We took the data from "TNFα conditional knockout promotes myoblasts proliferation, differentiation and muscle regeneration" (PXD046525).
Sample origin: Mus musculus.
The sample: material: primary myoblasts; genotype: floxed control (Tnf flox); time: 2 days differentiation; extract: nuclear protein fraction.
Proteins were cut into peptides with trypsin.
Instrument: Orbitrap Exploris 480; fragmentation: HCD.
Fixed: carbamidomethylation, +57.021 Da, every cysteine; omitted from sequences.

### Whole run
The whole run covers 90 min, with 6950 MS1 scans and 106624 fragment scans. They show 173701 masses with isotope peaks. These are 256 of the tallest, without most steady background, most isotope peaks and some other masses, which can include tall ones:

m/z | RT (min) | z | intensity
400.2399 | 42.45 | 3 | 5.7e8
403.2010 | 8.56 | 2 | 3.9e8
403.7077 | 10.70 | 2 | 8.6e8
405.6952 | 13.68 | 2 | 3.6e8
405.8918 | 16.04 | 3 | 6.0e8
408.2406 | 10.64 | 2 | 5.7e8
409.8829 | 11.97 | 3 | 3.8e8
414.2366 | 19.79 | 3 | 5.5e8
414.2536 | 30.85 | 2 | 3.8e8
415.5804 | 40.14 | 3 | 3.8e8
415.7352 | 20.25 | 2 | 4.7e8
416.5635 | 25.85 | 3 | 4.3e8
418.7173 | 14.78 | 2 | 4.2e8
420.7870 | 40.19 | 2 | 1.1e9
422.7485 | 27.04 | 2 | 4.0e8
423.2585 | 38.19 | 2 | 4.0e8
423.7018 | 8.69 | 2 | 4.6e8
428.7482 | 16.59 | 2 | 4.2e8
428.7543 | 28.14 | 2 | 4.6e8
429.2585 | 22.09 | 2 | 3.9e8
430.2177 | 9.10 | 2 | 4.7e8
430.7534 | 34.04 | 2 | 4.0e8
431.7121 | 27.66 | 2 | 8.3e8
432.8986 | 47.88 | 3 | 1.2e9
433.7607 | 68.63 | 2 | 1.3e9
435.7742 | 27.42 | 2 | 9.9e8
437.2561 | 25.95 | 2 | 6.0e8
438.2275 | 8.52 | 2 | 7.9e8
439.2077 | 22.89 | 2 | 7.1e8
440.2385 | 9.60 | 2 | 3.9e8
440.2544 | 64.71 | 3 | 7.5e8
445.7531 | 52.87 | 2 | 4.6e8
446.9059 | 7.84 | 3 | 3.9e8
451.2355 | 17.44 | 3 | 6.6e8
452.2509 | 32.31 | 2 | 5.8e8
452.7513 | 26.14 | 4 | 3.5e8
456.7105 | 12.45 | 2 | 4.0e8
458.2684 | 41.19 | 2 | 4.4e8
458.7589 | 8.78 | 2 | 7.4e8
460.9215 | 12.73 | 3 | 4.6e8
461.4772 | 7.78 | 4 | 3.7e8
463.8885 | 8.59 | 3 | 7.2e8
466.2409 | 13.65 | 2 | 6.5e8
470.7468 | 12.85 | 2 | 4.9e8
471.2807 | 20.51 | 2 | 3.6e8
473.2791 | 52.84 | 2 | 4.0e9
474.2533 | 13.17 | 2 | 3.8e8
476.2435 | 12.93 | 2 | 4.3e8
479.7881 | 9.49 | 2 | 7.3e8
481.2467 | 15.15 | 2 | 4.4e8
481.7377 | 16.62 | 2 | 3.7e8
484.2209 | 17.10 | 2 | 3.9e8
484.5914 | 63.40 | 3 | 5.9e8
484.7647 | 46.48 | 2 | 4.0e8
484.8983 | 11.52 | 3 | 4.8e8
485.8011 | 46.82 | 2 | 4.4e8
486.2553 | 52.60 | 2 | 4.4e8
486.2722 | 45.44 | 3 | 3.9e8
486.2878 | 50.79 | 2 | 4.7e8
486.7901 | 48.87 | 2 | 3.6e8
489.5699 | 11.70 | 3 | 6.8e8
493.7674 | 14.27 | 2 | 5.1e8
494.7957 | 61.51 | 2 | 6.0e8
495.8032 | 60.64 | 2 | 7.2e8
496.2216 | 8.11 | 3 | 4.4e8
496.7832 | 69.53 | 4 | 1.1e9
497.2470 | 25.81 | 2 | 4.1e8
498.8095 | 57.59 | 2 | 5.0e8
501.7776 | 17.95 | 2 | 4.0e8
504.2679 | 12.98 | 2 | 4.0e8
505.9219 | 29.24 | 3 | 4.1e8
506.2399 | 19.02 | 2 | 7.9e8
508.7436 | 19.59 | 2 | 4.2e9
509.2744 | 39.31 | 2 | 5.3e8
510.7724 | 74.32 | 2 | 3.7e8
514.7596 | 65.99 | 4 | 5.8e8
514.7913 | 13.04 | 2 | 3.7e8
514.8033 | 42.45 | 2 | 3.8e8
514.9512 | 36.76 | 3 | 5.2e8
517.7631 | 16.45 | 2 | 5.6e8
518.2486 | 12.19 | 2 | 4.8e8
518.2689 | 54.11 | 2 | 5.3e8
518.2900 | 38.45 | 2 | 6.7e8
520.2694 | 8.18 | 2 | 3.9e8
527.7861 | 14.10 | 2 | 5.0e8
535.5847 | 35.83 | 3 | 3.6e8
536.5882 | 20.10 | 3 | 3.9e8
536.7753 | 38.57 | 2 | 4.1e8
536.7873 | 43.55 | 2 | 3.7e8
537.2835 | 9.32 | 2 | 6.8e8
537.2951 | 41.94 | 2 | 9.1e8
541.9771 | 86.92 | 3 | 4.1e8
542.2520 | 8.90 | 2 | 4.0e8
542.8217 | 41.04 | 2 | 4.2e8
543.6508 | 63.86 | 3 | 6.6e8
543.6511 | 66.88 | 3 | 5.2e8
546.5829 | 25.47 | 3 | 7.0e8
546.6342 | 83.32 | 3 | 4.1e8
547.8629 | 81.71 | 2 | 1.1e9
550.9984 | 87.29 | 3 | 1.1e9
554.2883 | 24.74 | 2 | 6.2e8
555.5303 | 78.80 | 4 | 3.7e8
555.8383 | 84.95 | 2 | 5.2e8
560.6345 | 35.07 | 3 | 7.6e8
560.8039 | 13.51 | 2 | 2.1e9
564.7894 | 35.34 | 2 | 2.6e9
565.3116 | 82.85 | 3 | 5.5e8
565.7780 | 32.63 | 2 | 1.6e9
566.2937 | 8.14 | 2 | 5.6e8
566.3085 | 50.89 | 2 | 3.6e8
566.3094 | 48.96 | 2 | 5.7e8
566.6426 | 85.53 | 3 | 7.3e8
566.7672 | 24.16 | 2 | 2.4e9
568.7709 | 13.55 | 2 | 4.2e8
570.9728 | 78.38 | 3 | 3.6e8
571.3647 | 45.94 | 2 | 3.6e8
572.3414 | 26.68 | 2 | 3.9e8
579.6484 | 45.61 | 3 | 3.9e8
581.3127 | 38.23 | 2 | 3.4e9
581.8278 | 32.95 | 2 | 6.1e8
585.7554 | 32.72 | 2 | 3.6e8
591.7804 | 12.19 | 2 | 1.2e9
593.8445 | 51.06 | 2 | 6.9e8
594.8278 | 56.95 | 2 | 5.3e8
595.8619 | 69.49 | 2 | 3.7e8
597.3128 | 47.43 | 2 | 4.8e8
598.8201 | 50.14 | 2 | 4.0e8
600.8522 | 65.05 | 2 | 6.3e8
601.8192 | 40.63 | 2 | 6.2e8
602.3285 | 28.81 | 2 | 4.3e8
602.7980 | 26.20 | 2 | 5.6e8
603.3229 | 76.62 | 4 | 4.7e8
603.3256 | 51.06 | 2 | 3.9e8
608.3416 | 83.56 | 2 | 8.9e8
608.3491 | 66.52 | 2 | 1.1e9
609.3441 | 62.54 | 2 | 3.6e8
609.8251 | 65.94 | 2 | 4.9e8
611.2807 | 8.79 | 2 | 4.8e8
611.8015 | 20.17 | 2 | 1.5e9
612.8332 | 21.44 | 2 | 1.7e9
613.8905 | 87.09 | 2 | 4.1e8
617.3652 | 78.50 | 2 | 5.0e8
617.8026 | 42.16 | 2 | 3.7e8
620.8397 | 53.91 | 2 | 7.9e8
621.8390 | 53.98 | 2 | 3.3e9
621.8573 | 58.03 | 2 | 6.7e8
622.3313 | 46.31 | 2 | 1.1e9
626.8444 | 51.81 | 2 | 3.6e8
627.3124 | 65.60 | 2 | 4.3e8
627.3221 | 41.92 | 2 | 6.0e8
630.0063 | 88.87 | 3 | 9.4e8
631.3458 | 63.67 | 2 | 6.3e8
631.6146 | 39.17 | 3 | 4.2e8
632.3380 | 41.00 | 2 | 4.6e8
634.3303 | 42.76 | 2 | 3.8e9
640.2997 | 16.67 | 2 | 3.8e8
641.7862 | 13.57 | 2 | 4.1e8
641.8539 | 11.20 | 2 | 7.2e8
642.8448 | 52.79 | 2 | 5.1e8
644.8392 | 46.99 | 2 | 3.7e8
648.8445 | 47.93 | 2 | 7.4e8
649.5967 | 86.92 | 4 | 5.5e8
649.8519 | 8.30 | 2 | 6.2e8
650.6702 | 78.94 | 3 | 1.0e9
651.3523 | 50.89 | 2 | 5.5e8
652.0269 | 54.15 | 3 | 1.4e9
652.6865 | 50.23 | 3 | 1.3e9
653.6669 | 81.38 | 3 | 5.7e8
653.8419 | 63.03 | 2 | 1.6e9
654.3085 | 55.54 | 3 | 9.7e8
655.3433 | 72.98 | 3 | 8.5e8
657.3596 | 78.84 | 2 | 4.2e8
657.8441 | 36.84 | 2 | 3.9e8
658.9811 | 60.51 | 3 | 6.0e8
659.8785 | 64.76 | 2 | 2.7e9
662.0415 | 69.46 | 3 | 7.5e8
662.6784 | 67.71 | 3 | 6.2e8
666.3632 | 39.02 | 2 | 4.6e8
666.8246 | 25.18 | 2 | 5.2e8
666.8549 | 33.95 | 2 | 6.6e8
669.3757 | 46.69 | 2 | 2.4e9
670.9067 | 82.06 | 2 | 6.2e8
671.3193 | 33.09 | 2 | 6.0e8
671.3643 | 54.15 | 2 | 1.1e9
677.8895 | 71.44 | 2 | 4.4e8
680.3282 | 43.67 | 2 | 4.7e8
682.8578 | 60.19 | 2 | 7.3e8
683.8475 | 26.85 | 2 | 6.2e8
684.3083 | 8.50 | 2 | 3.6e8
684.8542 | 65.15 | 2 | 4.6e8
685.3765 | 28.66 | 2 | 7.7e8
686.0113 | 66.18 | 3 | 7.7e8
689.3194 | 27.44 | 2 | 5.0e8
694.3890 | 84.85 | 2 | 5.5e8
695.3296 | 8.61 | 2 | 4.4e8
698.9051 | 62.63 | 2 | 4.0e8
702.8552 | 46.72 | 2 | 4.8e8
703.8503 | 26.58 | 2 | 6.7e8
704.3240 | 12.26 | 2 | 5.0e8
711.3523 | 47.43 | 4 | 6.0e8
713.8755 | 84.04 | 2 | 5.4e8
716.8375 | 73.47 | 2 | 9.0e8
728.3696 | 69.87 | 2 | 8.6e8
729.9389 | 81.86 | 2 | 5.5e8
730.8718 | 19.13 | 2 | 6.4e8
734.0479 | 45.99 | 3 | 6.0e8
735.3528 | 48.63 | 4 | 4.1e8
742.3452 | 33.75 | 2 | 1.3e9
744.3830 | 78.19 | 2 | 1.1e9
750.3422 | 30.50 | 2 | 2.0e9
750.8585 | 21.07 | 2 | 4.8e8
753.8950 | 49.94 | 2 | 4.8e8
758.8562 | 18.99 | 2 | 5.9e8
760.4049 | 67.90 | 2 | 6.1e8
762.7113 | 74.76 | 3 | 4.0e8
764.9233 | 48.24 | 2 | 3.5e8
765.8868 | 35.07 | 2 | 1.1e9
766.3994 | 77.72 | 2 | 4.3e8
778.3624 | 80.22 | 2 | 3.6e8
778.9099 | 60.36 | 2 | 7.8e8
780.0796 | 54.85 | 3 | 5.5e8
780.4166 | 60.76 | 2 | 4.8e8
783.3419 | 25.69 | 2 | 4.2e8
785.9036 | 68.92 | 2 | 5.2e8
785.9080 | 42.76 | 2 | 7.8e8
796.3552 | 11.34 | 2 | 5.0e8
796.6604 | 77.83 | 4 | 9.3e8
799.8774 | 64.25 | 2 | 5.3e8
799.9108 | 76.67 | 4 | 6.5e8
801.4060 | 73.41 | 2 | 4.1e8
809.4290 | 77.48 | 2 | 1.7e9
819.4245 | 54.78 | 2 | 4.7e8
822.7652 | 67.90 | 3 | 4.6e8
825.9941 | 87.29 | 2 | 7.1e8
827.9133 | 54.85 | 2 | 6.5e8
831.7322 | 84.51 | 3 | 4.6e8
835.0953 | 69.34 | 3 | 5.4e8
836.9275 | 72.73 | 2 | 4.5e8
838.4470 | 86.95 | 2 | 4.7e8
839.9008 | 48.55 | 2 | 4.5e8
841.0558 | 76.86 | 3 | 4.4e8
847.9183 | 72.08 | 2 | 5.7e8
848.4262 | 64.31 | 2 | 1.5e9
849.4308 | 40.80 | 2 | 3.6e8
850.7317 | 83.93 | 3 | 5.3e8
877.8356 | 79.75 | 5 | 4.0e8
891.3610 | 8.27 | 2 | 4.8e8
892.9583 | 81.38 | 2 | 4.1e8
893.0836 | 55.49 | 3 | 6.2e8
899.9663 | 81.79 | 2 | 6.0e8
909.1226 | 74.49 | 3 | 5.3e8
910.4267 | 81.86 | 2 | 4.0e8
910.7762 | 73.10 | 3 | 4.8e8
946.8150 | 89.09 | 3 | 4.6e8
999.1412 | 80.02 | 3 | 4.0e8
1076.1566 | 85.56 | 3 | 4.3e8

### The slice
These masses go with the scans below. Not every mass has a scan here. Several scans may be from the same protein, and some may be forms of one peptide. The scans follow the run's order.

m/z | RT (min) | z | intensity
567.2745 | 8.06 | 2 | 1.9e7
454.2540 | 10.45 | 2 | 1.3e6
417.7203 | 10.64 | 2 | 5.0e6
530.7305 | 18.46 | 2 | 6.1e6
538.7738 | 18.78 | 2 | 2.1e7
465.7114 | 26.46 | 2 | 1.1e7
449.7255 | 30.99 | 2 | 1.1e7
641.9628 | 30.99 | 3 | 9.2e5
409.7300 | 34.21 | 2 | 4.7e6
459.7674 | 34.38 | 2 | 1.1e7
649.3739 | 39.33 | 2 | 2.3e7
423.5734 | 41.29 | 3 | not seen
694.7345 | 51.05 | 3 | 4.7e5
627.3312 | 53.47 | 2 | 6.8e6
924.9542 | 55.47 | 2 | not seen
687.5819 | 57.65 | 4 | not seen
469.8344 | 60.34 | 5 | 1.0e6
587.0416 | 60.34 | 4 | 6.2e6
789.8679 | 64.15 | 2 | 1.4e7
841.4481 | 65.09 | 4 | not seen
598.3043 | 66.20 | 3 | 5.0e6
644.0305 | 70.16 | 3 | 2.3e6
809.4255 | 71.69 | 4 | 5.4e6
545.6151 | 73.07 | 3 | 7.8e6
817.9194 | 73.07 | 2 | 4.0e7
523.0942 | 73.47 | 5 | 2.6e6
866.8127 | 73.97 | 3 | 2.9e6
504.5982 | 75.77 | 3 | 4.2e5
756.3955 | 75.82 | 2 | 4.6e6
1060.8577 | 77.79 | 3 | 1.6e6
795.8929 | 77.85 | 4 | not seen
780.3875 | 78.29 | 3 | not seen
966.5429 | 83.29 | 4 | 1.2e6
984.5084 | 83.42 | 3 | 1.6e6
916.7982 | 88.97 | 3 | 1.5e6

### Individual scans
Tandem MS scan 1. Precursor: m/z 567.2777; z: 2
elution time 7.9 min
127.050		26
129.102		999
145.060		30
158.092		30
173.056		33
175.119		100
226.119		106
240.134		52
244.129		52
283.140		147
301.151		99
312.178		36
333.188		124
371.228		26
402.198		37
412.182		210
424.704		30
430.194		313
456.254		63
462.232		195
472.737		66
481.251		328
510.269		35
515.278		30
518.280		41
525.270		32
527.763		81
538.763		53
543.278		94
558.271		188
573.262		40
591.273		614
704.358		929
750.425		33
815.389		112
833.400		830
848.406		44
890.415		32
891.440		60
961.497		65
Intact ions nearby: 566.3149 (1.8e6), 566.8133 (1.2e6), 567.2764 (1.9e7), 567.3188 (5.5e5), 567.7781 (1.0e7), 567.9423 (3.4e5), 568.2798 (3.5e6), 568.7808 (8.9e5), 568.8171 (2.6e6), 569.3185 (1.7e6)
Putative peptide: GDKEIEESAR - near certain
Marked peaks: y_1 (175.119); y_3 (333.188); y_4 (462.232); y_5 (591.273); y_6 (704.358); y_7 (833.400); y_8 (961.497); y_8++ (481.251); y_9++ (538.763); b_2 (173.056); b_3 (301.151); b_4 (430.194); b_5 (543.278); y_1-NH3 (158.092); y_5-H2O (573.262); y_7-H2O (815.389); y_8-NH3++ (472.737); b_3-H2O (283.140); b_4-H2O (412.182); b_5-H2O (525.270); a_2 (145.060); a_4 (402.198); prec-H2O++ (558.271); internal DK (244.129); internal KEI (371.228)

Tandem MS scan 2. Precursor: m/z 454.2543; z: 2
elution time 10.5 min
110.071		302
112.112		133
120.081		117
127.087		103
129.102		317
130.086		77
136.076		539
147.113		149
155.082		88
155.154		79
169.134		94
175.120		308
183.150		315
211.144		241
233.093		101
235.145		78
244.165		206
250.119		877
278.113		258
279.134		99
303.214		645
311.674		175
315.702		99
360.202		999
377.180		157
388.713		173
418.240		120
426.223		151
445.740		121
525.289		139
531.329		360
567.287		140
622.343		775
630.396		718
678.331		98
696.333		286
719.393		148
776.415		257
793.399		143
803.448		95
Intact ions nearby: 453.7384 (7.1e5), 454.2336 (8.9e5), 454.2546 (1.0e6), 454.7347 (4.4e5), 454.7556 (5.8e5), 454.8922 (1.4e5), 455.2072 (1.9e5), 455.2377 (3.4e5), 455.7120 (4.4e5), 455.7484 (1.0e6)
Putative peptide: NYVIDKR - near certain
Marked peaks: y_1 (175.120); y_2 (303.214); y_3 (418.240); y_4 (531.329); y_5 (630.396); y_5++ (315.702); b_2 (278.113); b_3 (377.180); y_6-NH3 (776.415); y_6-NH3++ (388.713); a_2 (250.119); prec-NH3++ (445.740); immonium Y (136.076)
Probably co-isolated: MGPPVGGHR [z=2] - y_4 (426.223); y_5 (525.289); y_6 (622.343); y_7 (719.393)

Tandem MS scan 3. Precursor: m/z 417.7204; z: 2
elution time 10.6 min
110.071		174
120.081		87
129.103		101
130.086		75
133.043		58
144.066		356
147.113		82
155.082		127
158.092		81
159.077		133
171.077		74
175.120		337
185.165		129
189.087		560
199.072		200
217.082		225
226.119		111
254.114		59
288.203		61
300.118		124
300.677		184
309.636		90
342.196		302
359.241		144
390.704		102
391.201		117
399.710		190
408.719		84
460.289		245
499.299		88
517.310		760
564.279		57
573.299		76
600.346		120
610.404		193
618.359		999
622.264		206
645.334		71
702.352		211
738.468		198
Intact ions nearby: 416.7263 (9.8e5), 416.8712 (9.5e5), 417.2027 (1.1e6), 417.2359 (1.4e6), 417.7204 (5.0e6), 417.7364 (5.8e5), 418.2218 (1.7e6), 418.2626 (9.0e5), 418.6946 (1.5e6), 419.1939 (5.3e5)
Putative peptide: DTTGTALR - near certain
Marked peaks: y_1 (175.120); y_2 (288.203); y_3 (359.241); y_4 (460.289); y_5 (517.310); y_6 (618.359); b_2 (217.082); y_1-NH3 (158.092); y_5-H2O (499.299); y_6-H2O (600.346); y_6-H2O++ (300.677); b_2-H2O (199.072); b_3-H2O (300.118); a_2 (189.087); prec-H2O++ (408.719); internal TG (159.077)

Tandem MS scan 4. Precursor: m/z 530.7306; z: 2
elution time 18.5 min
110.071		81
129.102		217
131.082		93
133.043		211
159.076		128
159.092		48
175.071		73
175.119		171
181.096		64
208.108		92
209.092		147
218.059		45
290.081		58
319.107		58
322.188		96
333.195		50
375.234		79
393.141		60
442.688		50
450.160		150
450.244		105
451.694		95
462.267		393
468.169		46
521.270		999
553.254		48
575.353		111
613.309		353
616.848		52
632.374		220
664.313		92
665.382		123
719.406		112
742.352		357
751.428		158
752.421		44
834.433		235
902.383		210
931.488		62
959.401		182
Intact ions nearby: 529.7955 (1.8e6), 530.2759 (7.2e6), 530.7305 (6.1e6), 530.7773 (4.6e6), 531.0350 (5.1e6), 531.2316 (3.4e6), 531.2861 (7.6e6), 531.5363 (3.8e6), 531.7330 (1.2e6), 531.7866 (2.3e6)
Putative peptide: TGCEYQFR - near certain
Marked peaks: y_1 (175.119); y_2 (322.188); y_3 (450.244); y_4 (613.309); y_5 (742.352); y_6 (902.383); y_6++ (451.694); y_7 (959.401); b_2 (159.076); b_3 (319.107); y_6-H2O++ (442.688); a_2 (131.082); immonium C(cam) (133.043)
Probably co-isolated: QPDSGISSIR [z=2] - y_3 (375.234); y_4 (462.267); y_5 (575.353); y_6 (632.374); y_7 (719.406); y_8 (834.433); y_9 (931.488)

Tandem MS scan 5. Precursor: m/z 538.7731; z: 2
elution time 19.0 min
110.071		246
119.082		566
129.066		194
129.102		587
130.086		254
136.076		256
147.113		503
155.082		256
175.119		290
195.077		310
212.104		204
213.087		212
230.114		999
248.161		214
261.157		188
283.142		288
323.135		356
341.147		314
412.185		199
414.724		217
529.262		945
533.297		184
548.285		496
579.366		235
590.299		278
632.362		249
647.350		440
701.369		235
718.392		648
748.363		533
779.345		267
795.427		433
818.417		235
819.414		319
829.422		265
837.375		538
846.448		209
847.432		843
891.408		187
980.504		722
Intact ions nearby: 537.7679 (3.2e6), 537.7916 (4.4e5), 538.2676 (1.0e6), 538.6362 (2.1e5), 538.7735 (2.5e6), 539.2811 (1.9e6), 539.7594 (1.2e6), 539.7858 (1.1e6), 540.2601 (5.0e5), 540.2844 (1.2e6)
Putative peptide: ETQAVNWTK - near certain
Marked peaks: y_1 (147.113); y_2 (248.161); y_4 (548.285); y_5 (647.350); y_6 (718.392); y_7 (846.448); b_5 (529.262); y_1-H2O (129.102); y_1-NH3 (130.086); y_6-NH3 (701.369); y_7-NH3 (829.422); y_7-H2O++ (414.724); b_2-H2O (213.087); b_3-H2O (341.147); b_4-H2O (412.185)

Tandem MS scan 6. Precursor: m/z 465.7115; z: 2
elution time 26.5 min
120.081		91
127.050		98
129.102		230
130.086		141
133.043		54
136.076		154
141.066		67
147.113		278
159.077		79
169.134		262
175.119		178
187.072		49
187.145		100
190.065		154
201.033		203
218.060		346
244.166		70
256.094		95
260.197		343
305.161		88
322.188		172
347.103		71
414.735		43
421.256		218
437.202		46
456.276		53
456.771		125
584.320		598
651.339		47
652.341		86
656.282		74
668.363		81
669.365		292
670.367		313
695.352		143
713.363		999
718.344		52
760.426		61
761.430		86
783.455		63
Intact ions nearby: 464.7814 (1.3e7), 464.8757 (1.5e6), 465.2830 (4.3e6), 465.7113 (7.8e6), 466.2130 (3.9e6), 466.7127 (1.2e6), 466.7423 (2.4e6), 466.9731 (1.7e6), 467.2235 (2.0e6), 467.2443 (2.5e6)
Putative peptide: GCEYVFR - near certain
Marked peaks: y_1 (175.119); y_2 (322.188); y_3 (421.256); y_4 (584.320); y_5 (713.363); y_6++ (437.202); b_2 (218.060); b_3 (347.103); y_2-NH3 (305.161); y_5-H2O (695.352); a_2 (190.065); immonium F (120.081); immonium C(cam) (133.043); immonium Y (136.076)

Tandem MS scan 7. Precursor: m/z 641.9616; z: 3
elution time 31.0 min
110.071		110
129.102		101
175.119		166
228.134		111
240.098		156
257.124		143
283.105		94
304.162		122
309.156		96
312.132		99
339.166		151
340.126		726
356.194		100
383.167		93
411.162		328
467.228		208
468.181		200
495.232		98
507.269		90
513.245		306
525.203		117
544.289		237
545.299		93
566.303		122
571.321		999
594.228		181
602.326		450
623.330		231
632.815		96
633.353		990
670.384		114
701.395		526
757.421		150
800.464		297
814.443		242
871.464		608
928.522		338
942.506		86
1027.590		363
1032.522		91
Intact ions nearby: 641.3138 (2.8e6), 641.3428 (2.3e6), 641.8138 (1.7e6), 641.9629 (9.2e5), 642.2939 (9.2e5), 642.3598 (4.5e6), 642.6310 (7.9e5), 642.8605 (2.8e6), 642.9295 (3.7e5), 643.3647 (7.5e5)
Putative peptide: NAADNFSEPSESSGAITAR - toss-up
Marked peaks: y_1 (175.119); b_3 (257.124); y_6-NH3 (571.321); b_3-NH3 (240.098); b_5-H2O (468.181)
Probably co-isolated: QQVQVVGLQER [z=2] - y_2 (304.162); b_3 (356.194); y_5 (602.326); y_6 (701.395); y_7 (800.464); y_8 (928.522); y_9 (1027.590)

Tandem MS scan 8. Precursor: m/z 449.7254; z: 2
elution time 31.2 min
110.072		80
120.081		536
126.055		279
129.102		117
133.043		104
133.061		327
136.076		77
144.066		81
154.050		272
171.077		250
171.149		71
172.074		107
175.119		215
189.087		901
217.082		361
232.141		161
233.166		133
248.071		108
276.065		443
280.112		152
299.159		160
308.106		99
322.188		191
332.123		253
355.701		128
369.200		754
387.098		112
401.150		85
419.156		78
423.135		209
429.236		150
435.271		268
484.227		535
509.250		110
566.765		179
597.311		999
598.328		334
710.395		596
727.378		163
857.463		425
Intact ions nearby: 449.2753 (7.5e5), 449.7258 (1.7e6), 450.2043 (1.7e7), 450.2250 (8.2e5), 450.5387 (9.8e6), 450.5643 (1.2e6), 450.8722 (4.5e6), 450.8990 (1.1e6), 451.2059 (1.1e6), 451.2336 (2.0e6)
Putative peptide: GNEYIFR - toss-up; or GNEYLFR - toss-up
I/L variants: identical fragment masses.
Marked peaks under the best match: y_1 (175.119); y_2 (322.188); y_3 (435.271); y_5 (727.378); b_2 (172.074); immonium F (120.081); immonium Y (136.076)
Probably co-isolated: SEDCFILDHGR [z=3] - b_2 (217.082); y_2 (232.141); y_3 (369.200); y_4 (484.227); y_5 (597.311); y_6 (710.395); y_7 (857.463)

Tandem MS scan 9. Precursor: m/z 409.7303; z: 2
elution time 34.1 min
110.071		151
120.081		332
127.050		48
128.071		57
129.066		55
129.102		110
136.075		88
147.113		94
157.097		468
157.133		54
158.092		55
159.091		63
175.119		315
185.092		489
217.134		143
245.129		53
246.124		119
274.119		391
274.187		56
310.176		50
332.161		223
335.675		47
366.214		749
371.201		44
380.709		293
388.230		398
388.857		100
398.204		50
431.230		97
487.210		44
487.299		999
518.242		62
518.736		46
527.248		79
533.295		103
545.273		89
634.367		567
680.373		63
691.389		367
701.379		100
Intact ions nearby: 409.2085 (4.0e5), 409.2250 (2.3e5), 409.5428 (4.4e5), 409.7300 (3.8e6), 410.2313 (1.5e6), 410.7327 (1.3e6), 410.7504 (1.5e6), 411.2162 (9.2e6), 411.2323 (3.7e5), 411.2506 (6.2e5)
Putative peptide: [+26.0157]-SAFVNVR - likely
Marked peaks: y_1 (175.119); y_2 (274.187); y_3 (388.230); y_4 (487.299); y_5 (634.367); b_2 (185.092); b_3 (332.161); b_4 (431.230); b_5 (545.273); y_1-NH3 (158.092); y_3-NH3 (371.201); a_2 (157.097); immonium F (120.081)

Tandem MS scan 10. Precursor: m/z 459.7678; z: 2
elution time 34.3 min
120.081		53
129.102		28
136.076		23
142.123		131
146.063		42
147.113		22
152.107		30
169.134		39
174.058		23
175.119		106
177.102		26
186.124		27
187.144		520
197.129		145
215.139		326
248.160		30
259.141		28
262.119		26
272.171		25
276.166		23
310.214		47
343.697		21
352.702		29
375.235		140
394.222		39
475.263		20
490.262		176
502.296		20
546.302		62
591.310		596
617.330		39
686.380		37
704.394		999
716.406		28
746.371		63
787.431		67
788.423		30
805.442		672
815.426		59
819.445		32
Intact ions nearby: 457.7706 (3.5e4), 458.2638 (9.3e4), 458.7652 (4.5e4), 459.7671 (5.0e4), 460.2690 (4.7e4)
Putative peptide: ITLTDVTR - near certain
Marked peaks: y_1 (175.119); y_2 (276.166); y_3 (375.235); y_4 (490.262); y_5 (591.310); y_6 (704.394); y_6++ (352.702); y_7 (805.442); b_2 (215.139); y_2-NH3 (259.141); y_6-H2O (686.380); y_6-H2O++ (343.697); y_7-H2O (787.431); y_7-NH3 (788.423); y_7-H2O++ (394.222); b_2-H2O (197.129); b_3-H2O (310.214); a_2 (187.144)

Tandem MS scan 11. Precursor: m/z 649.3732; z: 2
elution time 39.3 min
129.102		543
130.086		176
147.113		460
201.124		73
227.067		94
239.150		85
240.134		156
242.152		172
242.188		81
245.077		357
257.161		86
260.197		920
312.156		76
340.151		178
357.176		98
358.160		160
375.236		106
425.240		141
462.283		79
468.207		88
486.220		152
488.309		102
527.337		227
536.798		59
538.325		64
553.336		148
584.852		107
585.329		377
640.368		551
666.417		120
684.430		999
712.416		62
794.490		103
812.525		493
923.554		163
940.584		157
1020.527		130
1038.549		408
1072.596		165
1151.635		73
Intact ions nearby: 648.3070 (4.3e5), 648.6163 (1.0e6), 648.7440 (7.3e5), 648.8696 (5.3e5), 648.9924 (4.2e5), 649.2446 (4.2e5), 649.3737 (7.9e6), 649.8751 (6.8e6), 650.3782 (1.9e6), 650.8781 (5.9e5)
Putative peptide: EDLQKPVLDLK - near certain
Marked peaks: y_1 (147.113); y_2 (260.197); y_4 (488.309); y_6 (684.430); y_7 (812.525); y_8 (940.584); y_9++ (527.337); y_10++ (584.852); b_2 (245.077); b_3 (358.160); b_4 (486.220); b_9 (1038.549); b_10 (1151.635); y_1-H2O (129.102); y_1-NH3 (130.086); y_2-H2O (242.188); y_6-H2O (666.417); y_8-NH3 (923.554); y_8-NH3++ (462.283); b_2-H2O (227.067); b_3-H2O (340.151); b_4-H2O (468.207); prec-H2O++ (640.368); internal LQ (242.152); internal QK (257.161); internal DLQ (357.176); internal PVLD (425.240); internal PVLDL (538.325)

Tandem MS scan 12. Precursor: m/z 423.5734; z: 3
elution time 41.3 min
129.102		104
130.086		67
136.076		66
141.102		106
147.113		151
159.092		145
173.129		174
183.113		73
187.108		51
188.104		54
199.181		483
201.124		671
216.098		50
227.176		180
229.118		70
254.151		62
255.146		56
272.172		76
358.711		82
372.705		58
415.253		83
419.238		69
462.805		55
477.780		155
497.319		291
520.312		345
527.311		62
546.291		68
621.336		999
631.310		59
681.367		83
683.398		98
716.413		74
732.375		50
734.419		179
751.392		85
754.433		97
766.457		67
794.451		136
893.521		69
Putative peptide: NTVSLAWPKPR - very likely
Marked peaks: y_2 (272.172); y_4 (497.319); y_5 (683.398); y_6 (754.433); y_8++ (477.780); y_9++ (527.311); b_2 (216.098); y_2-NH3 (255.146); a_2 (188.104); immonium W (159.092)

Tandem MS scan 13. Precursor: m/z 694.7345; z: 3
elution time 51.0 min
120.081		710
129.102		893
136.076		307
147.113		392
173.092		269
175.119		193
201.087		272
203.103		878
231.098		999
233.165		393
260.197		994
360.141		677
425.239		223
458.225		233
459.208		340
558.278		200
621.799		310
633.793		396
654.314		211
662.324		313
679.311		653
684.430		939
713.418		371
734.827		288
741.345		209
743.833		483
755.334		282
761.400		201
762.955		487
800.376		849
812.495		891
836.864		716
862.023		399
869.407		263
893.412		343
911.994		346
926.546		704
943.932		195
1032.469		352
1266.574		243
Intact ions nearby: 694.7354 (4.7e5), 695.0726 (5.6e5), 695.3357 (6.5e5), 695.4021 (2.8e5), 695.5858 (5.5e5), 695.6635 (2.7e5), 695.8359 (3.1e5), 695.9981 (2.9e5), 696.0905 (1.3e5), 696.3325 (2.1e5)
Relative to scan 11, this peptide measures about 784.45 Da heavier. Recurring here: scan 11's y_1, y_2 and y_6.
Putative peptide: TEEVVVKEDLQKPVLDLK - very likely
Marked peaks: y_1 (147.113); y_2 (260.197); y_6 (684.430); y_12++ (713.418); y_13++ (762.955); y_14++ (812.495); y_15++ (862.023); y_16++ (926.546); b_2 (231.098); b_3 (360.141); b_4 (459.208); b_5 (558.278); b_16++ (911.994); y_1-H2O (129.102); a_2 (203.103); internal PVLD (425.239)
Probably co-isolated: IFQGSFGGPTLYENPHYQSPNMHR [z=4] - y_1 (175.119); y_5 (654.314); y_6 (741.345); y_7 (869.407); y_8 (1032.469); y_10 (1266.574)

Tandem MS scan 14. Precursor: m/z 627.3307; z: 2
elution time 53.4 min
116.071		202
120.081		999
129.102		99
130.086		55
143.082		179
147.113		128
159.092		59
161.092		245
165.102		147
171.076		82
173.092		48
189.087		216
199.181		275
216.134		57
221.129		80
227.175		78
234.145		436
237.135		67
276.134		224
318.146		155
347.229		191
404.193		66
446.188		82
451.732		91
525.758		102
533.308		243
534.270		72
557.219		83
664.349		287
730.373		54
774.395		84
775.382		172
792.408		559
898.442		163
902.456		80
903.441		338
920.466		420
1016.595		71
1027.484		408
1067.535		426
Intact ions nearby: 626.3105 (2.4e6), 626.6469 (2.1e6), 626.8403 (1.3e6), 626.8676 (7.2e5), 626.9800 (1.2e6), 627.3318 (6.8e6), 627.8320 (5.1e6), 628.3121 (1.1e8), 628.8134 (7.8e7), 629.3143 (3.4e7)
Putative peptide: LIEGNEYIFR - long shot; or LLEGNEYIFR - long shot
I/L variants: identical fragment masses.
Marked peaks under the best match: y_7 (898.442); y_8 (1027.484); b_2 (227.175); a_2 (199.181); immonium F (120.081)

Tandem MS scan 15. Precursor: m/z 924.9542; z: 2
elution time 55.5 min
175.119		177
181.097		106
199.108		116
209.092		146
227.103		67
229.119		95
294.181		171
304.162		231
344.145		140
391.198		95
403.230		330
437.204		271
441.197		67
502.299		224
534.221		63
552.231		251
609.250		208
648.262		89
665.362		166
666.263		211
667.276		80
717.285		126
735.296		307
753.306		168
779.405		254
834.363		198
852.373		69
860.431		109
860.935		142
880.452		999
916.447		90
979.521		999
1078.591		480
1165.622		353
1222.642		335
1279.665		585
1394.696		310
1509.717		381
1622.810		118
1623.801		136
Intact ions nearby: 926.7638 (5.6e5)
Putative peptide: EPLDDGGSVVTNYVVER - near certain
Marked peaks: y_1 (175.119); y_2 (304.162); y_3 (403.230); y_4 (502.299); y_5 (665.362); y_6 (779.405); y_7 (880.452); y_8 (979.521); y_9 (1078.591); y_10 (1165.622); y_11 (1222.642); y_12 (1279.665); y_13 (1394.696); y_14 (1509.717); y_15 (1622.810); y_16++ (860.431); b_2 (227.103); b_2-H2O (209.092); b_4-H2O (437.204); b_5-H2O (552.231); b_6-H2O (609.250); b_8-H2O (753.306); b_9-H2O (852.373); a_2 (199.108); prec-NH3++ (916.447); internal LD (229.119); internal LDD (344.145); internal PLDD (441.197); y_16++ isotope (860.935); y_15 isotope (1623.801)

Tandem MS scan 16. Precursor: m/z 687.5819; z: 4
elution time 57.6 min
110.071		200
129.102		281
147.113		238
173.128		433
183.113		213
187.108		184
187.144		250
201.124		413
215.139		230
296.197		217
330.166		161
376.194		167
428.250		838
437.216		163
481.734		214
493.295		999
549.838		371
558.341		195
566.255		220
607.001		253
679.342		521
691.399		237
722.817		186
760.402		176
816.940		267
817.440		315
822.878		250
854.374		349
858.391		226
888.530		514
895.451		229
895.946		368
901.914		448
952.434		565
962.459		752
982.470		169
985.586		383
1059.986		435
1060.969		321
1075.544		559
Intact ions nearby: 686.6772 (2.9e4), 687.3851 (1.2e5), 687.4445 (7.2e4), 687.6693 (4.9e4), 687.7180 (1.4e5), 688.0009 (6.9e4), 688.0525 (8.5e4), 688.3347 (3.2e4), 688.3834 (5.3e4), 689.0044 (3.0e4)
Putative peptide: VTLTDVSQTSASLM[+15.9949]WEKPEHDGGSR - very likely
Marked peaks: y_4 (376.194); y_8 (854.374); y_9 (982.470); y_12++ (722.817); y_14++ (822.878); y_15++ (858.391); y_16++ (901.914); y_17++ (952.434); y_19++ (1059.986); b_2 (201.124); b_2-H2O (183.113); b_3-H2O (296.197); a_2 (173.128); internal LTD (330.166); immonium H (110.071)
Probably co-isolated: LEGHELPADLPPHLIPPSK [z=3] - y_1 (147.113); y_4 (428.250); b_4 (437.216); b_5 (566.255); b_6 (679.342); y_8 (888.530); b_9 (962.459); y_9 (985.586); b_10 (1075.544)

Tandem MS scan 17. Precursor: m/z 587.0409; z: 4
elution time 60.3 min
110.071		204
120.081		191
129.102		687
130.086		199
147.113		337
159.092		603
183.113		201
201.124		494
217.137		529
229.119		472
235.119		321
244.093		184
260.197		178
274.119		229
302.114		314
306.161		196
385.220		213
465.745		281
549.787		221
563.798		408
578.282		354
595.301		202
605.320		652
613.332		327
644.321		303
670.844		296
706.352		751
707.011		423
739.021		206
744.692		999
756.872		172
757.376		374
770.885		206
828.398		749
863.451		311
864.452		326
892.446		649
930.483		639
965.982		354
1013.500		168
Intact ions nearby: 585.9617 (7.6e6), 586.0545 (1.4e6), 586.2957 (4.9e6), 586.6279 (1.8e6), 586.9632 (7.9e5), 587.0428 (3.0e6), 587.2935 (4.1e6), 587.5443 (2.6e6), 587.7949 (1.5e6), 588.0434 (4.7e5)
Putative peptide: IDWFKDEADVLEDDRTHIK - near certain
Marked peaks: y_1 (147.113); y_2 (260.197); y_6++ (385.220); y_8 (1013.500); y_9++ (563.798); y_10++ (613.332); y_11++ (670.844); y_13++ (770.885); y_14++ (828.398); y_15++ (892.446); y_15+++ (595.301); y_16++ (965.982); y_16+++ (644.321); y_18+++ (744.692); b_2 (229.119); y_1-H2O (129.102); y_1-NH3 (130.086); a_2 (201.124); internal DW-CO (274.119); internal DW (302.114); immonium H (110.071); immonium F (120.081); immonium W (159.092)

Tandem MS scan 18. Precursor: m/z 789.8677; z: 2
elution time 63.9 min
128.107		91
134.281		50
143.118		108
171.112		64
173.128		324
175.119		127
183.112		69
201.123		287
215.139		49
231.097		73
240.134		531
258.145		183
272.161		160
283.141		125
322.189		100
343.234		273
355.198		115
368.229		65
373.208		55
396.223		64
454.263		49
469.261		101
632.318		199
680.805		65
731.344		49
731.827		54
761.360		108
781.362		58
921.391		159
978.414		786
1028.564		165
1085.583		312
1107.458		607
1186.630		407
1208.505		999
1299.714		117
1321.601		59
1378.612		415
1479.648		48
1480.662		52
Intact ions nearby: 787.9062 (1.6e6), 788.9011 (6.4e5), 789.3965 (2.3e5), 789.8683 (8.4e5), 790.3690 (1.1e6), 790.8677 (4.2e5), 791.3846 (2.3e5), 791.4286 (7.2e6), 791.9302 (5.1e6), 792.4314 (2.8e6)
Putative peptide: VTGLTEGCEYFFR - near certain
Marked peaks: y_1 (175.119); y_2 (322.189); y_3 (469.261); y_4 (632.318); y_5 (761.360); y_6 (921.391); y_7 (978.414); y_8 (1107.458); y_9 (1208.505); y_10 (1321.601); y_11 (1378.612); y_12 (1479.648); b_2 (201.123); b_3 (258.145); y_11-H2O++ (680.805); y_12-NH3++ (731.827); b_2-H2O (183.112); b_3-H2O (240.134); b_5-H2O (454.263); a_2 (173.128); prec-NH3++ (781.362); internal GL-CO (143.118); internal GL (171.112); internal LT (215.139); internal TE (231.097); internal TGL (272.161); internal TGLT (373.208); y_12 isotope (1480.662)

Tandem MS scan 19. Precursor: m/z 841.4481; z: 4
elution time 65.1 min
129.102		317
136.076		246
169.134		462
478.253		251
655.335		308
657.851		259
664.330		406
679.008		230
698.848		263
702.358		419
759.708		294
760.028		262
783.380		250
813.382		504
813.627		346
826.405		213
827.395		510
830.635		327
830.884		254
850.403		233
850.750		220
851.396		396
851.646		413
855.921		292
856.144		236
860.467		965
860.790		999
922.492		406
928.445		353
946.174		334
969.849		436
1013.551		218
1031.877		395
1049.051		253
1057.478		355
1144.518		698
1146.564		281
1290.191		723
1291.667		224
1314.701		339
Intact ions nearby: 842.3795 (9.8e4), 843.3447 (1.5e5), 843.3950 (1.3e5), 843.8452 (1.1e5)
Putative peptide: VGLGEAASVPGTVKPEDKLEAPELDLDSELRK - very likely
Marked peaks: y_11 (1314.701); y_11++ (657.851); y_18++ (1049.051); y_23++ (1290.191); y_23+++ (860.467); y_25+++ (922.492); y_26+++ (946.174); y_27+++ (969.849); y_29+++ (1031.877); a_2 (129.102)

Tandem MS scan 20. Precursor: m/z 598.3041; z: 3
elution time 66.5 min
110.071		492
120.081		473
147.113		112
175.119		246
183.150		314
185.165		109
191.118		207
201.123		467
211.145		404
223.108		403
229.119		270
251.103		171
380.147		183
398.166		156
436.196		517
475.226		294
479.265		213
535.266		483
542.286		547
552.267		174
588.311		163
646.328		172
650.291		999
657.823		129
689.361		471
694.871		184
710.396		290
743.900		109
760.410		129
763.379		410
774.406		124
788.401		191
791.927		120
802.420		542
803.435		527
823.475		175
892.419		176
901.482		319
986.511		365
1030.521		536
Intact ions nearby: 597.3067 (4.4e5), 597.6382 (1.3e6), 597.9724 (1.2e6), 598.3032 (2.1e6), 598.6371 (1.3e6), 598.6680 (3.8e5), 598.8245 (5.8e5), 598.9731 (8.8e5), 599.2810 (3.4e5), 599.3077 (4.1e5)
Putative peptide: DILHPPEVELDVTCR - near certain
Marked peaks: y_1 (175.119); y_3 (436.196); y_4 (535.266); y_5 (650.291); y_6 (763.379); y_7 (892.419); y_11++ (657.823); b_2 (229.119); b_4 (479.265); b_7 (802.420); b_8 (901.482); b_9 (1030.521); a_2 (201.123); internal PPEVE (552.267); immonium H (110.071)

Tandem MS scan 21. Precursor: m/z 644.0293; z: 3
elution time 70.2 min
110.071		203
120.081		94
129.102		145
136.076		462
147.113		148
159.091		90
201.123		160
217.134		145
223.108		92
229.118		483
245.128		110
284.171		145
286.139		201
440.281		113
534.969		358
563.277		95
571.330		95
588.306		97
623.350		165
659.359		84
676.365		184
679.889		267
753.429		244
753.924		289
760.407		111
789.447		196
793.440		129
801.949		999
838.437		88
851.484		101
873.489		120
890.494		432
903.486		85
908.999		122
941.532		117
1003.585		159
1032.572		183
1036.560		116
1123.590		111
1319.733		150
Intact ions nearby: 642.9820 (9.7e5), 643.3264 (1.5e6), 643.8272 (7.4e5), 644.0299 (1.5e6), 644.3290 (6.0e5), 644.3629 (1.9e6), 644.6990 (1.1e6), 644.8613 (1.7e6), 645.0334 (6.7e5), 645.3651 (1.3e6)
Putative peptide: IDVPFIGRPPPAVTWHK - near certain
Marked peaks: y_1 (147.113); y_2 (284.171); y_9 (1032.572); y_11++ (623.350); y_12++ (679.889); y_13++ (753.429); y_14++ (801.949); y_14+++ (534.969); y_15++ (851.484); y_16++ (908.999); b_2 (229.118); y_1-H2O (129.102); y_14-NH3++ (793.440); a_2 (201.123); internal PF-CO (217.134); internal PF (245.128); immonium H (110.071); immonium F (120.081); immonium W (159.091); y_13++ isotope (753.924)

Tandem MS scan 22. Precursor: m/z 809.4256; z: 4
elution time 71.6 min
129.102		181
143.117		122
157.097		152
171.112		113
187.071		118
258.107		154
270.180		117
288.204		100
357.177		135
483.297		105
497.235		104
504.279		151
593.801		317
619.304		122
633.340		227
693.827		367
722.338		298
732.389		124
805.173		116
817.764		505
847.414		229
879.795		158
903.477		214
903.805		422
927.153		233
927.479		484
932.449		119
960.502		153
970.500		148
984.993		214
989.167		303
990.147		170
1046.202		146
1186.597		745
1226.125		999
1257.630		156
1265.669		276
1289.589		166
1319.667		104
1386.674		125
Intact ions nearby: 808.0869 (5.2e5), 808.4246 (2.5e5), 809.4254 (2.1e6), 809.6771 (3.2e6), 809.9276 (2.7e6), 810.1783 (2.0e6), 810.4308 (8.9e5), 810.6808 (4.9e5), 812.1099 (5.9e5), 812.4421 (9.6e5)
Compared with scan 19, the neutral mass is about 128.09 Da lighter. Moved by the same mass, divided by the ion's charge: scan 19's y_11 to 1186.597 (y_10 here), y_11++ to 593.801 (y_10++ here), y_18++ to 984.993 (y_17++ here), y_23++ to 1226.125 (y_22++ here), y_23+++ to 817.764 (y_22+++ here).
Putative peptide: VGLGEAASVPGTVKPEDKLEAPELDLDSELR - near certain
Marked peaks: y_2 (288.204); y_4 (504.279); y_5 (619.304); y_6 (732.389); y_7 (847.414); y_8 (960.502); y_10 (1186.597); y_10++ (593.801); y_11 (1257.630); y_12 (1386.674); y_17++ (984.993); y_22++ (1226.125); y_22+++ (817.764); y_24+++ (879.795); y_25+++ (903.477); y_26+++ (927.153); y_28+++ (989.167); b_2 (157.097); b_3 (270.180); a_2 (129.102); prec-NH3++++ (805.173); internal GL-CO (143.117); internal GL (171.112); internal GE (187.071); internal GEA (258.107); internal GLGE (357.177); y_25+++ isotope (903.805)

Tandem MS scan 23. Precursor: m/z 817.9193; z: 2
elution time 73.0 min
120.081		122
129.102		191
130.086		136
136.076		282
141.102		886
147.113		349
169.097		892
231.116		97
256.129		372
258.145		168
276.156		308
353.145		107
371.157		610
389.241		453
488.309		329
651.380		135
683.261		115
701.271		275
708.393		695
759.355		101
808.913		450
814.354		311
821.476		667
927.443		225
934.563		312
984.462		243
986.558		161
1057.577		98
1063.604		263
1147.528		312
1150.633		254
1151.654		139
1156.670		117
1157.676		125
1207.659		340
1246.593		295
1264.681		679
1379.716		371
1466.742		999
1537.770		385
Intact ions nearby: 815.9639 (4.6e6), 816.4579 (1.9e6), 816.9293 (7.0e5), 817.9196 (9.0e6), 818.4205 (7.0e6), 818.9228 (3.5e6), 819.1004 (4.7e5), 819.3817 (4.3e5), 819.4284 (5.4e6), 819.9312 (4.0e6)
Putative peptide: PASDGGSEILGYVLEK - near certain
Marked peaks: y_1 (147.113); y_2 (276.156); y_3 (389.241); y_4 (488.309); y_5 (651.380); y_6 (708.393); y_7 (821.476); y_8 (934.563); y_9 (1063.604); y_10 (1150.633); y_11 (1207.659); y_12 (1264.681); y_13 (1379.716); y_14 (1466.742); y_15 (1537.770); b_2 (169.097); b_3 (256.129); b_4 (371.157); b_8 (701.271); b_9 (814.354); b_10 (927.443); b_11 (984.462); b_12 (1147.528); b_13 (1246.593); y_1-H2O (129.102); y_1-NH3 (130.086); y_2-H2O (258.145); b_4-H2O (353.145); b_8-H2O (683.261); a_2 (141.102); prec-H2O++ (808.913); immonium Y (136.076)

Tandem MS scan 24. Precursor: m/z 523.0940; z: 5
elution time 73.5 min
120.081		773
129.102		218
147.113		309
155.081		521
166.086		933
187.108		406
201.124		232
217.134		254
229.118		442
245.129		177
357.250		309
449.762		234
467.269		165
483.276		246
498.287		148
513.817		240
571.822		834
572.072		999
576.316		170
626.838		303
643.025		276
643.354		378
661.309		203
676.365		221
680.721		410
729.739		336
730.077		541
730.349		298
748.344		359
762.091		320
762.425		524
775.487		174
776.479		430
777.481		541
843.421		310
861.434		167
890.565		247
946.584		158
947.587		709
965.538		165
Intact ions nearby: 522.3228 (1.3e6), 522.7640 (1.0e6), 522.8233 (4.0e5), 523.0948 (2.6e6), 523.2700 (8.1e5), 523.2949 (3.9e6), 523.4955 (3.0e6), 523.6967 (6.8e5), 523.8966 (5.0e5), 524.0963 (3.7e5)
Against scan 21, the neutral mass is about 681.37 Da heavier. Recurring here: scan 21's b_2 and y_1. Moved by the same mass, divided by the ion's charge: scan 21's y_2 to 965.538 (y_8 here), y_14+++ to 762.091 (y_20+++ here).
Putative peptide: IDVPFIGRPPPAVTWHKDDIPLK - near certain
Marked peaks: y_1 (147.113); y_3 (357.250); y_8 (965.538); y_8++ (483.276); y_9++ (576.316); y_10++ (626.838); y_11++ (676.365); y_17+++ (643.025); y_18+++ (680.721); y_19+++ (729.739); y_20+++ (762.091); b_2 (229.118); b_8++ (449.762); b_9++ (498.287); y_1-H2O (129.102); a_2 (201.124); immonium F (120.081); y_17+++ isotope (643.354); y_19+++ isotope (730.077); y_20+++ isotope (762.425)

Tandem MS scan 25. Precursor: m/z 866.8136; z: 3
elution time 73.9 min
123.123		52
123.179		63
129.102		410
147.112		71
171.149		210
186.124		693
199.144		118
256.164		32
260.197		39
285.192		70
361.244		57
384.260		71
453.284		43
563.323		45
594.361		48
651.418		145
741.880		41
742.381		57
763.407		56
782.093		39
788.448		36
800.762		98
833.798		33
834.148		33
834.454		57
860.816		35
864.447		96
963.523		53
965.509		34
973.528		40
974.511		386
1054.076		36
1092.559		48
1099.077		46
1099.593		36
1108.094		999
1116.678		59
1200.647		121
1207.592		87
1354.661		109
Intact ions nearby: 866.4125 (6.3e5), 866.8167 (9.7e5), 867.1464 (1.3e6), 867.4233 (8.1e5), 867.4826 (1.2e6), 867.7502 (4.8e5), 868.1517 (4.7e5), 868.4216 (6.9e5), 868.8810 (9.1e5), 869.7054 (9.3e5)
Putative peptide: VVGKPGIPTGPIKFDEVTAEAMTLK - near certain
Marked peaks: y_1 (147.112); y_2 (260.197); y_3 (361.244); y_5 (563.323); y_7 (763.407); y_8 (864.447); y_9 (963.523); y_10 (1092.559); y_11 (1207.592); y_12 (1354.661); y_13++ (741.880); y_18++ (974.511); y_21++ (1108.094); y_23++ (1200.647); y_23+++ (800.762); b_2 (199.144); b_3 (256.164); b_4 (384.260); b_7 (651.418); b_12 (1116.678); b_21++ (1054.076); y_1-H2O (129.102); y_18-H2O++ (965.509); y_21-H2O++ (1099.077); a_2 (171.149); prec-H2O+++ (860.816); internal GK (186.124); internal VGK (285.192); internal PTGPIK (594.361); y_13++ isotope (742.381)

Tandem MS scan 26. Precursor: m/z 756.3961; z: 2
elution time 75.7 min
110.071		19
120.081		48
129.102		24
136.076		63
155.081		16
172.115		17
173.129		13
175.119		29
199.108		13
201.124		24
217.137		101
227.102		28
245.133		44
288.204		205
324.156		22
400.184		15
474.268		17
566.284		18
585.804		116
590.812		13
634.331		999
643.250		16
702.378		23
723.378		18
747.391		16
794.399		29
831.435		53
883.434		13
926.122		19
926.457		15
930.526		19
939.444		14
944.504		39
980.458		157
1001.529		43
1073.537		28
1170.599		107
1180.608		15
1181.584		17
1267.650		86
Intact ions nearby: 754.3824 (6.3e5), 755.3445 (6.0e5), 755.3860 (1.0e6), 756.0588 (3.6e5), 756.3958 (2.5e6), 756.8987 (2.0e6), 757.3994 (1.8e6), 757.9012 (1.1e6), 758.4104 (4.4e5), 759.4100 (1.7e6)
Putative peptide: MLPPEIELDADLR - near certain
Marked peaks: y_1 (175.119); y_2 (288.204); y_4 (474.268); y_6 (702.378); y_8 (944.504); y_9 (1073.537); y_10 (1170.599); y_10++ (585.804); y_11 (1267.650); y_11++ (634.331); b_2 (245.133); a_2 (217.137); prec-H2O++ (747.391); internal PE-CO (199.108); internal PE (227.102); internal PPE (324.156); internal PPEIE (566.284)

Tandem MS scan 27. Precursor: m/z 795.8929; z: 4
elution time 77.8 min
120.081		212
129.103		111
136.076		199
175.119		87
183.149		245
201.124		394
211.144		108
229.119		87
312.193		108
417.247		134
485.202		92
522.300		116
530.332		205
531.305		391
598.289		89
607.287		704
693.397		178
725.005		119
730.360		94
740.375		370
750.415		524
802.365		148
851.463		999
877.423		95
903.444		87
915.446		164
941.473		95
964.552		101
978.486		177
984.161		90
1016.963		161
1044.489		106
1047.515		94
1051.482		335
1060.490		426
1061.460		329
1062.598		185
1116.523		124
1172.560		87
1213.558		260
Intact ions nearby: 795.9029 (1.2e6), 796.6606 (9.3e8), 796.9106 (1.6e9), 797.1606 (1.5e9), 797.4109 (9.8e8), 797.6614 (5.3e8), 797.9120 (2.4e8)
Putative peptide: VNKDCIFVAWDRPDSDGGSPITGYLIER - very likely
Marked peaks: y_1 (175.119); y_3 (417.247); y_4 (530.332); y_5 (693.397); y_6 (750.415); y_7 (851.463); y_8 (964.552); y_9++ (531.305); b_6 (730.360); b_7 (877.423); b_18++ (1016.963); b_19++ (1060.490); y_9-H2O++ (522.300); b_19-H2O++ (1051.482); internal PI-CO (183.149); internal PI (211.144); internal PIT (312.193); immonium F (120.081); immonium Y (136.076)

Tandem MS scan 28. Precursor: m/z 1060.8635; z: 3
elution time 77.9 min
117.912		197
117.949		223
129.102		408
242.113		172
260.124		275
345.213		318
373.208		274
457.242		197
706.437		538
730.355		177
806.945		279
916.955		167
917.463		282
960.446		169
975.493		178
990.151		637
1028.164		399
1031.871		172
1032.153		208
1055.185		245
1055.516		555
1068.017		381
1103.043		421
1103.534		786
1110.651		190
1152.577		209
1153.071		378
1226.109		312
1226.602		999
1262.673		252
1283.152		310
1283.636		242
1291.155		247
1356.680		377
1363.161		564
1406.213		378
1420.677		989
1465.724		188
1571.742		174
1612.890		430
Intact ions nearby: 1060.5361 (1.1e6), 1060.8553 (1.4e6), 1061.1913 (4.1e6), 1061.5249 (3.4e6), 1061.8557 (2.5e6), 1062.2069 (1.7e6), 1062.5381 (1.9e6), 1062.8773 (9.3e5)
Putative peptide: VNKDCIFVAWDRPDSDGGSPITGYLIER - toss-up
Marked peaks: y_12 (1262.673); y_17++ (916.955); y_20++ (1103.043); y_21++ (1152.577); y_22++ (1226.109); b_4 (457.242); b_6 (730.355); prec-NH3+++ (1055.185); y_17++ isotope (917.463); prec-NH3+++ isotope (1055.516); y_21++ isotope (1153.071)

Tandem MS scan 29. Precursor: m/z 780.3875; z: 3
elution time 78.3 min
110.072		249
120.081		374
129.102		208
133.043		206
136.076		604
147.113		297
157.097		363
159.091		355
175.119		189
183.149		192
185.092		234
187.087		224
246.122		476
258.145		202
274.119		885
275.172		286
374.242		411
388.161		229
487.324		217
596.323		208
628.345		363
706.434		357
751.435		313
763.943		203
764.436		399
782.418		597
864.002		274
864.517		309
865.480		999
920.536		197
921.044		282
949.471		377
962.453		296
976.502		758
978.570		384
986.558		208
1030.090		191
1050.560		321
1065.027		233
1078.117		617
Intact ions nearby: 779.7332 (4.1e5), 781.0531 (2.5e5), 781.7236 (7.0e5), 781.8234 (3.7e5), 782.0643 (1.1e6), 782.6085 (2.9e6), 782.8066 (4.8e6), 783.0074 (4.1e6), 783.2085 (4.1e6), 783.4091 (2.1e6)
Putative peptide: SWNPPLYTGGCQITNYIVQK - very likely
Marked peaks: y_1 (147.113); y_2 (275.172); y_3 (374.242); y_4 (487.324); y_6 (764.436); y_7 (865.480); y_8 (978.570); y_17++ (976.502); b_2 (274.119); b_3 (388.161); y_1-H2O (129.102); y_2-NH3 (258.145); a_2 (246.122); immonium C(cam) (133.043); immonium Y (136.076); immonium W (159.091)

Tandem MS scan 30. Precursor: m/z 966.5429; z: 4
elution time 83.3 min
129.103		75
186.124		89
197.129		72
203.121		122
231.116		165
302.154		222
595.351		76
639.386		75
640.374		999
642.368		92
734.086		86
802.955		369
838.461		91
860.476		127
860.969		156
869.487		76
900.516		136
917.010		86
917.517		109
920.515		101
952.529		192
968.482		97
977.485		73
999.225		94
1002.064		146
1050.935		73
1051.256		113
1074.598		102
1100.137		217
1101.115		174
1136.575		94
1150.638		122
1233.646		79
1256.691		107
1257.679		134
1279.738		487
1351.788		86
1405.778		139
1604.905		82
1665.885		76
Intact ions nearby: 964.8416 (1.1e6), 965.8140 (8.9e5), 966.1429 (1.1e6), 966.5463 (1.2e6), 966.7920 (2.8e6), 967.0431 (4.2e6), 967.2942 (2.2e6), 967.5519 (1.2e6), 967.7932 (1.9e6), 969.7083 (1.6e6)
Putative peptide: VMAINLAGVGKPSLPSEPVVALDPIDPPGKPEVISVTR - very likely
Marked peaks: y_8 (900.516); y_12 (1279.738); y_12++ (640.374); y_15 (1604.905); y_15++ (802.955); y_16++ (860.476); y_17++ (917.010); y_18++ (952.529); y_19++ (1002.064); y_24++ (1256.691); y_32+++ (1074.598); b_2 (231.116); b_3 (302.154); b_6 (642.368); b_9 (869.487); b_14 (1351.788); a_2 (203.121); internal GK (186.124); internal PV (197.129); y_17++ isotope (917.517)

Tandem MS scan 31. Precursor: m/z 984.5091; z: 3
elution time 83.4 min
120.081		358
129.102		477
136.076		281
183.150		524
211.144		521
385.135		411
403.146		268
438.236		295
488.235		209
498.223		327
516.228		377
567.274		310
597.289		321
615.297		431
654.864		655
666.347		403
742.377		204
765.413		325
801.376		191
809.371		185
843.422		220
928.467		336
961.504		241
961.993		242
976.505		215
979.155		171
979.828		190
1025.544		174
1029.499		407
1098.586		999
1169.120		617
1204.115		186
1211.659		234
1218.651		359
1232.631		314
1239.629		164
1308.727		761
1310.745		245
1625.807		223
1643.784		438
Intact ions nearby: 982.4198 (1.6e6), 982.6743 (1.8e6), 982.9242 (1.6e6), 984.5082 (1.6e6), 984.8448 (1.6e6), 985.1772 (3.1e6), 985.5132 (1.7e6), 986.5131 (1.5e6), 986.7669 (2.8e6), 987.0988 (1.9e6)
Putative peptide: ESADLVWTKPLSDGGSPILGYVVEYQK - near certain
Marked peaks: y_3 (438.236); y_4 (567.274); y_5 (666.347); y_6 (765.413); y_7 (928.467); y_9 (1098.586); y_10 (1211.659); y_11 (1308.727); y_11++ (654.864); y_18++ (961.504); y_19++ (1025.544); y_21++ (1169.120); y_22++ (1218.651); b_4 (403.146); b_5 (516.228); b_6 (615.297); b_7 (801.376); b_16 (1643.784); y_1-H2O (129.102); b_4-H2O (385.135); b_5-H2O (498.223); b_6-H2O (597.289); b_16-H2O (1625.807); a_5 (488.235); internal PL-CO (183.150); internal PL (211.144); immonium Y (136.076)

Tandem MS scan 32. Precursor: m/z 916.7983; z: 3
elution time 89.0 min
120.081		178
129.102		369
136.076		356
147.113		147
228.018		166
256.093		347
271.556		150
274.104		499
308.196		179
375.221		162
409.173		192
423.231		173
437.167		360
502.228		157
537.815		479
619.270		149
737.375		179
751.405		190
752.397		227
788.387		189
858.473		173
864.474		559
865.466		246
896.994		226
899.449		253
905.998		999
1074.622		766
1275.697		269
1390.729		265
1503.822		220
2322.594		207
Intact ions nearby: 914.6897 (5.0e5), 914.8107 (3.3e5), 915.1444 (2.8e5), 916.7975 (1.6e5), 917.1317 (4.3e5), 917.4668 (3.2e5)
Putative peptide: DSAYVTWDPPIIDGGSPIINYVVEK - very likely
Marked peaks: y_1 (147.113); y_3 (375.221); y_6 (751.405); y_7 (864.474); y_9 (1074.622); y_9++ (537.815); y_12 (1275.697); y_13 (1390.729); y_14 (1503.822); y_14++ (752.397); y_17++ (905.998); b_3 (274.104); b_4 (437.167); y_1-H2O (129.102); y_17-H2O++ (896.994); b_3-H2O (256.093); b_6-H2O (619.270); a_4 (409.173); internal PPI (308.196); internal VTWD (502.228); immonium Y (136.076)

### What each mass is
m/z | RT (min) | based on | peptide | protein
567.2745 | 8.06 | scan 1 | GDKEIEESAR | Ttn
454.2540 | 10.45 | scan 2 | NYVIDKR | Ttn
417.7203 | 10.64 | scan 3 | DTTGTALR | Ttn
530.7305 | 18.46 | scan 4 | TGCEYQFR | Ttn
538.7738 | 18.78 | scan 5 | ETQAVNWTK | Ttn
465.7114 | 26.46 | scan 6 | GCEYVFR | Ttn
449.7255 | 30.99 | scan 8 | GNEYIFR (I or L uncertain) | Ttn
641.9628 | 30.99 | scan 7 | NAADNFSEPSESSGAITAR (uncertain) | Ttn, if the peptide is right
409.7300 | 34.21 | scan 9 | [+26.0157]-SAFVNVR (uncertain) | Ttn, if the peptide is right
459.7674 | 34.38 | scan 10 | ITLTDVTR | Ttn
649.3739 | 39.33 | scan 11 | EDLQKPVLDLK | Ttn
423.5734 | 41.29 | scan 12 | NTVSLAWPKPR | Ttn
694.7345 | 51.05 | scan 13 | TEEVVVKEDLQKPVLDLK | Ttn
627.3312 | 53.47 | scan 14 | LIEGNEYIFR (only a guess) | Ttn, if the peptide is right
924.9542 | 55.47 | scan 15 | EPLDDGGSVVTNYVVER | Ttn
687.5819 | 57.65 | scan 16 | VTLTDVSQTSASLM[+15.9949]WEKPEHDGGSR | Ttn
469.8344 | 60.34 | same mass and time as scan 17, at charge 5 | IDWFKDEADVLEDDRTHIK | Ttn
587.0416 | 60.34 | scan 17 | IDWFKDEADVLEDDRTHIK | Ttn
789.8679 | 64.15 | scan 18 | VTGLTEGCEYFFR | Ttn
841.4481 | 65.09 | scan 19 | VGLGEAASVPGTVKPEDKLEAPELDLDSELRK | Ttn
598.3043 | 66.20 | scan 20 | DILHPPEVELDVTCR | Ttn
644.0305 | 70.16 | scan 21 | IDVPFIGRPPPAVTWHK | Ttn
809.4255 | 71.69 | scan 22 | VGLGEAASVPGTVKPEDKLEAPELDLDSELR | Ttn
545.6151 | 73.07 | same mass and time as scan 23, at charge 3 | PASDGGSEILGYVLEK | Ttn
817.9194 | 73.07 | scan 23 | PASDGGSEILGYVLEK | Ttn
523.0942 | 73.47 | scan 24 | IDVPFIGRPPPAVTWHKDDIPLK | Ttn
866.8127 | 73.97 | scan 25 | VVGKPGIPTGPIKFDEVTAEAMTLK | Ttn
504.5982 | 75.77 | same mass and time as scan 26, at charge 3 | MLPPEIELDADLR | Ttn
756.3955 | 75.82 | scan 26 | MLPPEIELDADLR | Ttn
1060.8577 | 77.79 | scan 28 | VNKDCIFVAWDRPDSDGGSPITGYLIER (uncertain) | Ttn, if the peptide is right
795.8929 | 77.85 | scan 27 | VNKDCIFVAWDRPDSDGGSPITGYLIER | Ttn
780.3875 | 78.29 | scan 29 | SWNPPLYTGGCQITNYIVQK | Ttn
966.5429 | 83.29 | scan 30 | VMAINLAGVGKPSLPSEPVVALDPIDPPGKPEVISVTR | Ttn
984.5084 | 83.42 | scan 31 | ESADLVWTKPLSDGGSPILGYVVEYQK | Ttn
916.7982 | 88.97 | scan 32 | DSAYVTWDPPIIDGGSPIINYVVEK | Ttn

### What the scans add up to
- Scans 1, 2, 3, 4, 5, 6, 8, 10, 11, 12, 13, 15, 16, 17, 18, 19, 20, 21, 22, 23, 24, 25, 26, 27, 29, 30, 31 and 32: 28 peptides of Titin (Ttn, A2ASS6). These scans cover residues 18639-18657, 19121-19137, 19460-19466, 19607-19633, 19690-19704, 19978-19995, 20152-20158, 20892-20919, 21317-21325, 21590-21614, 21861-21885, 22039-22076, 22511-22518, 22717-22729, 22768-22778, 23644-23656, 23844-23851, 23956-23978, 24096-24103, 24549-24564, 25132-25151, 25451-25460, 25790-25821, 25938-25944 and 26008-26032 of its 35213 residues. Scans 7, 9, 14 and 28 may belong here too.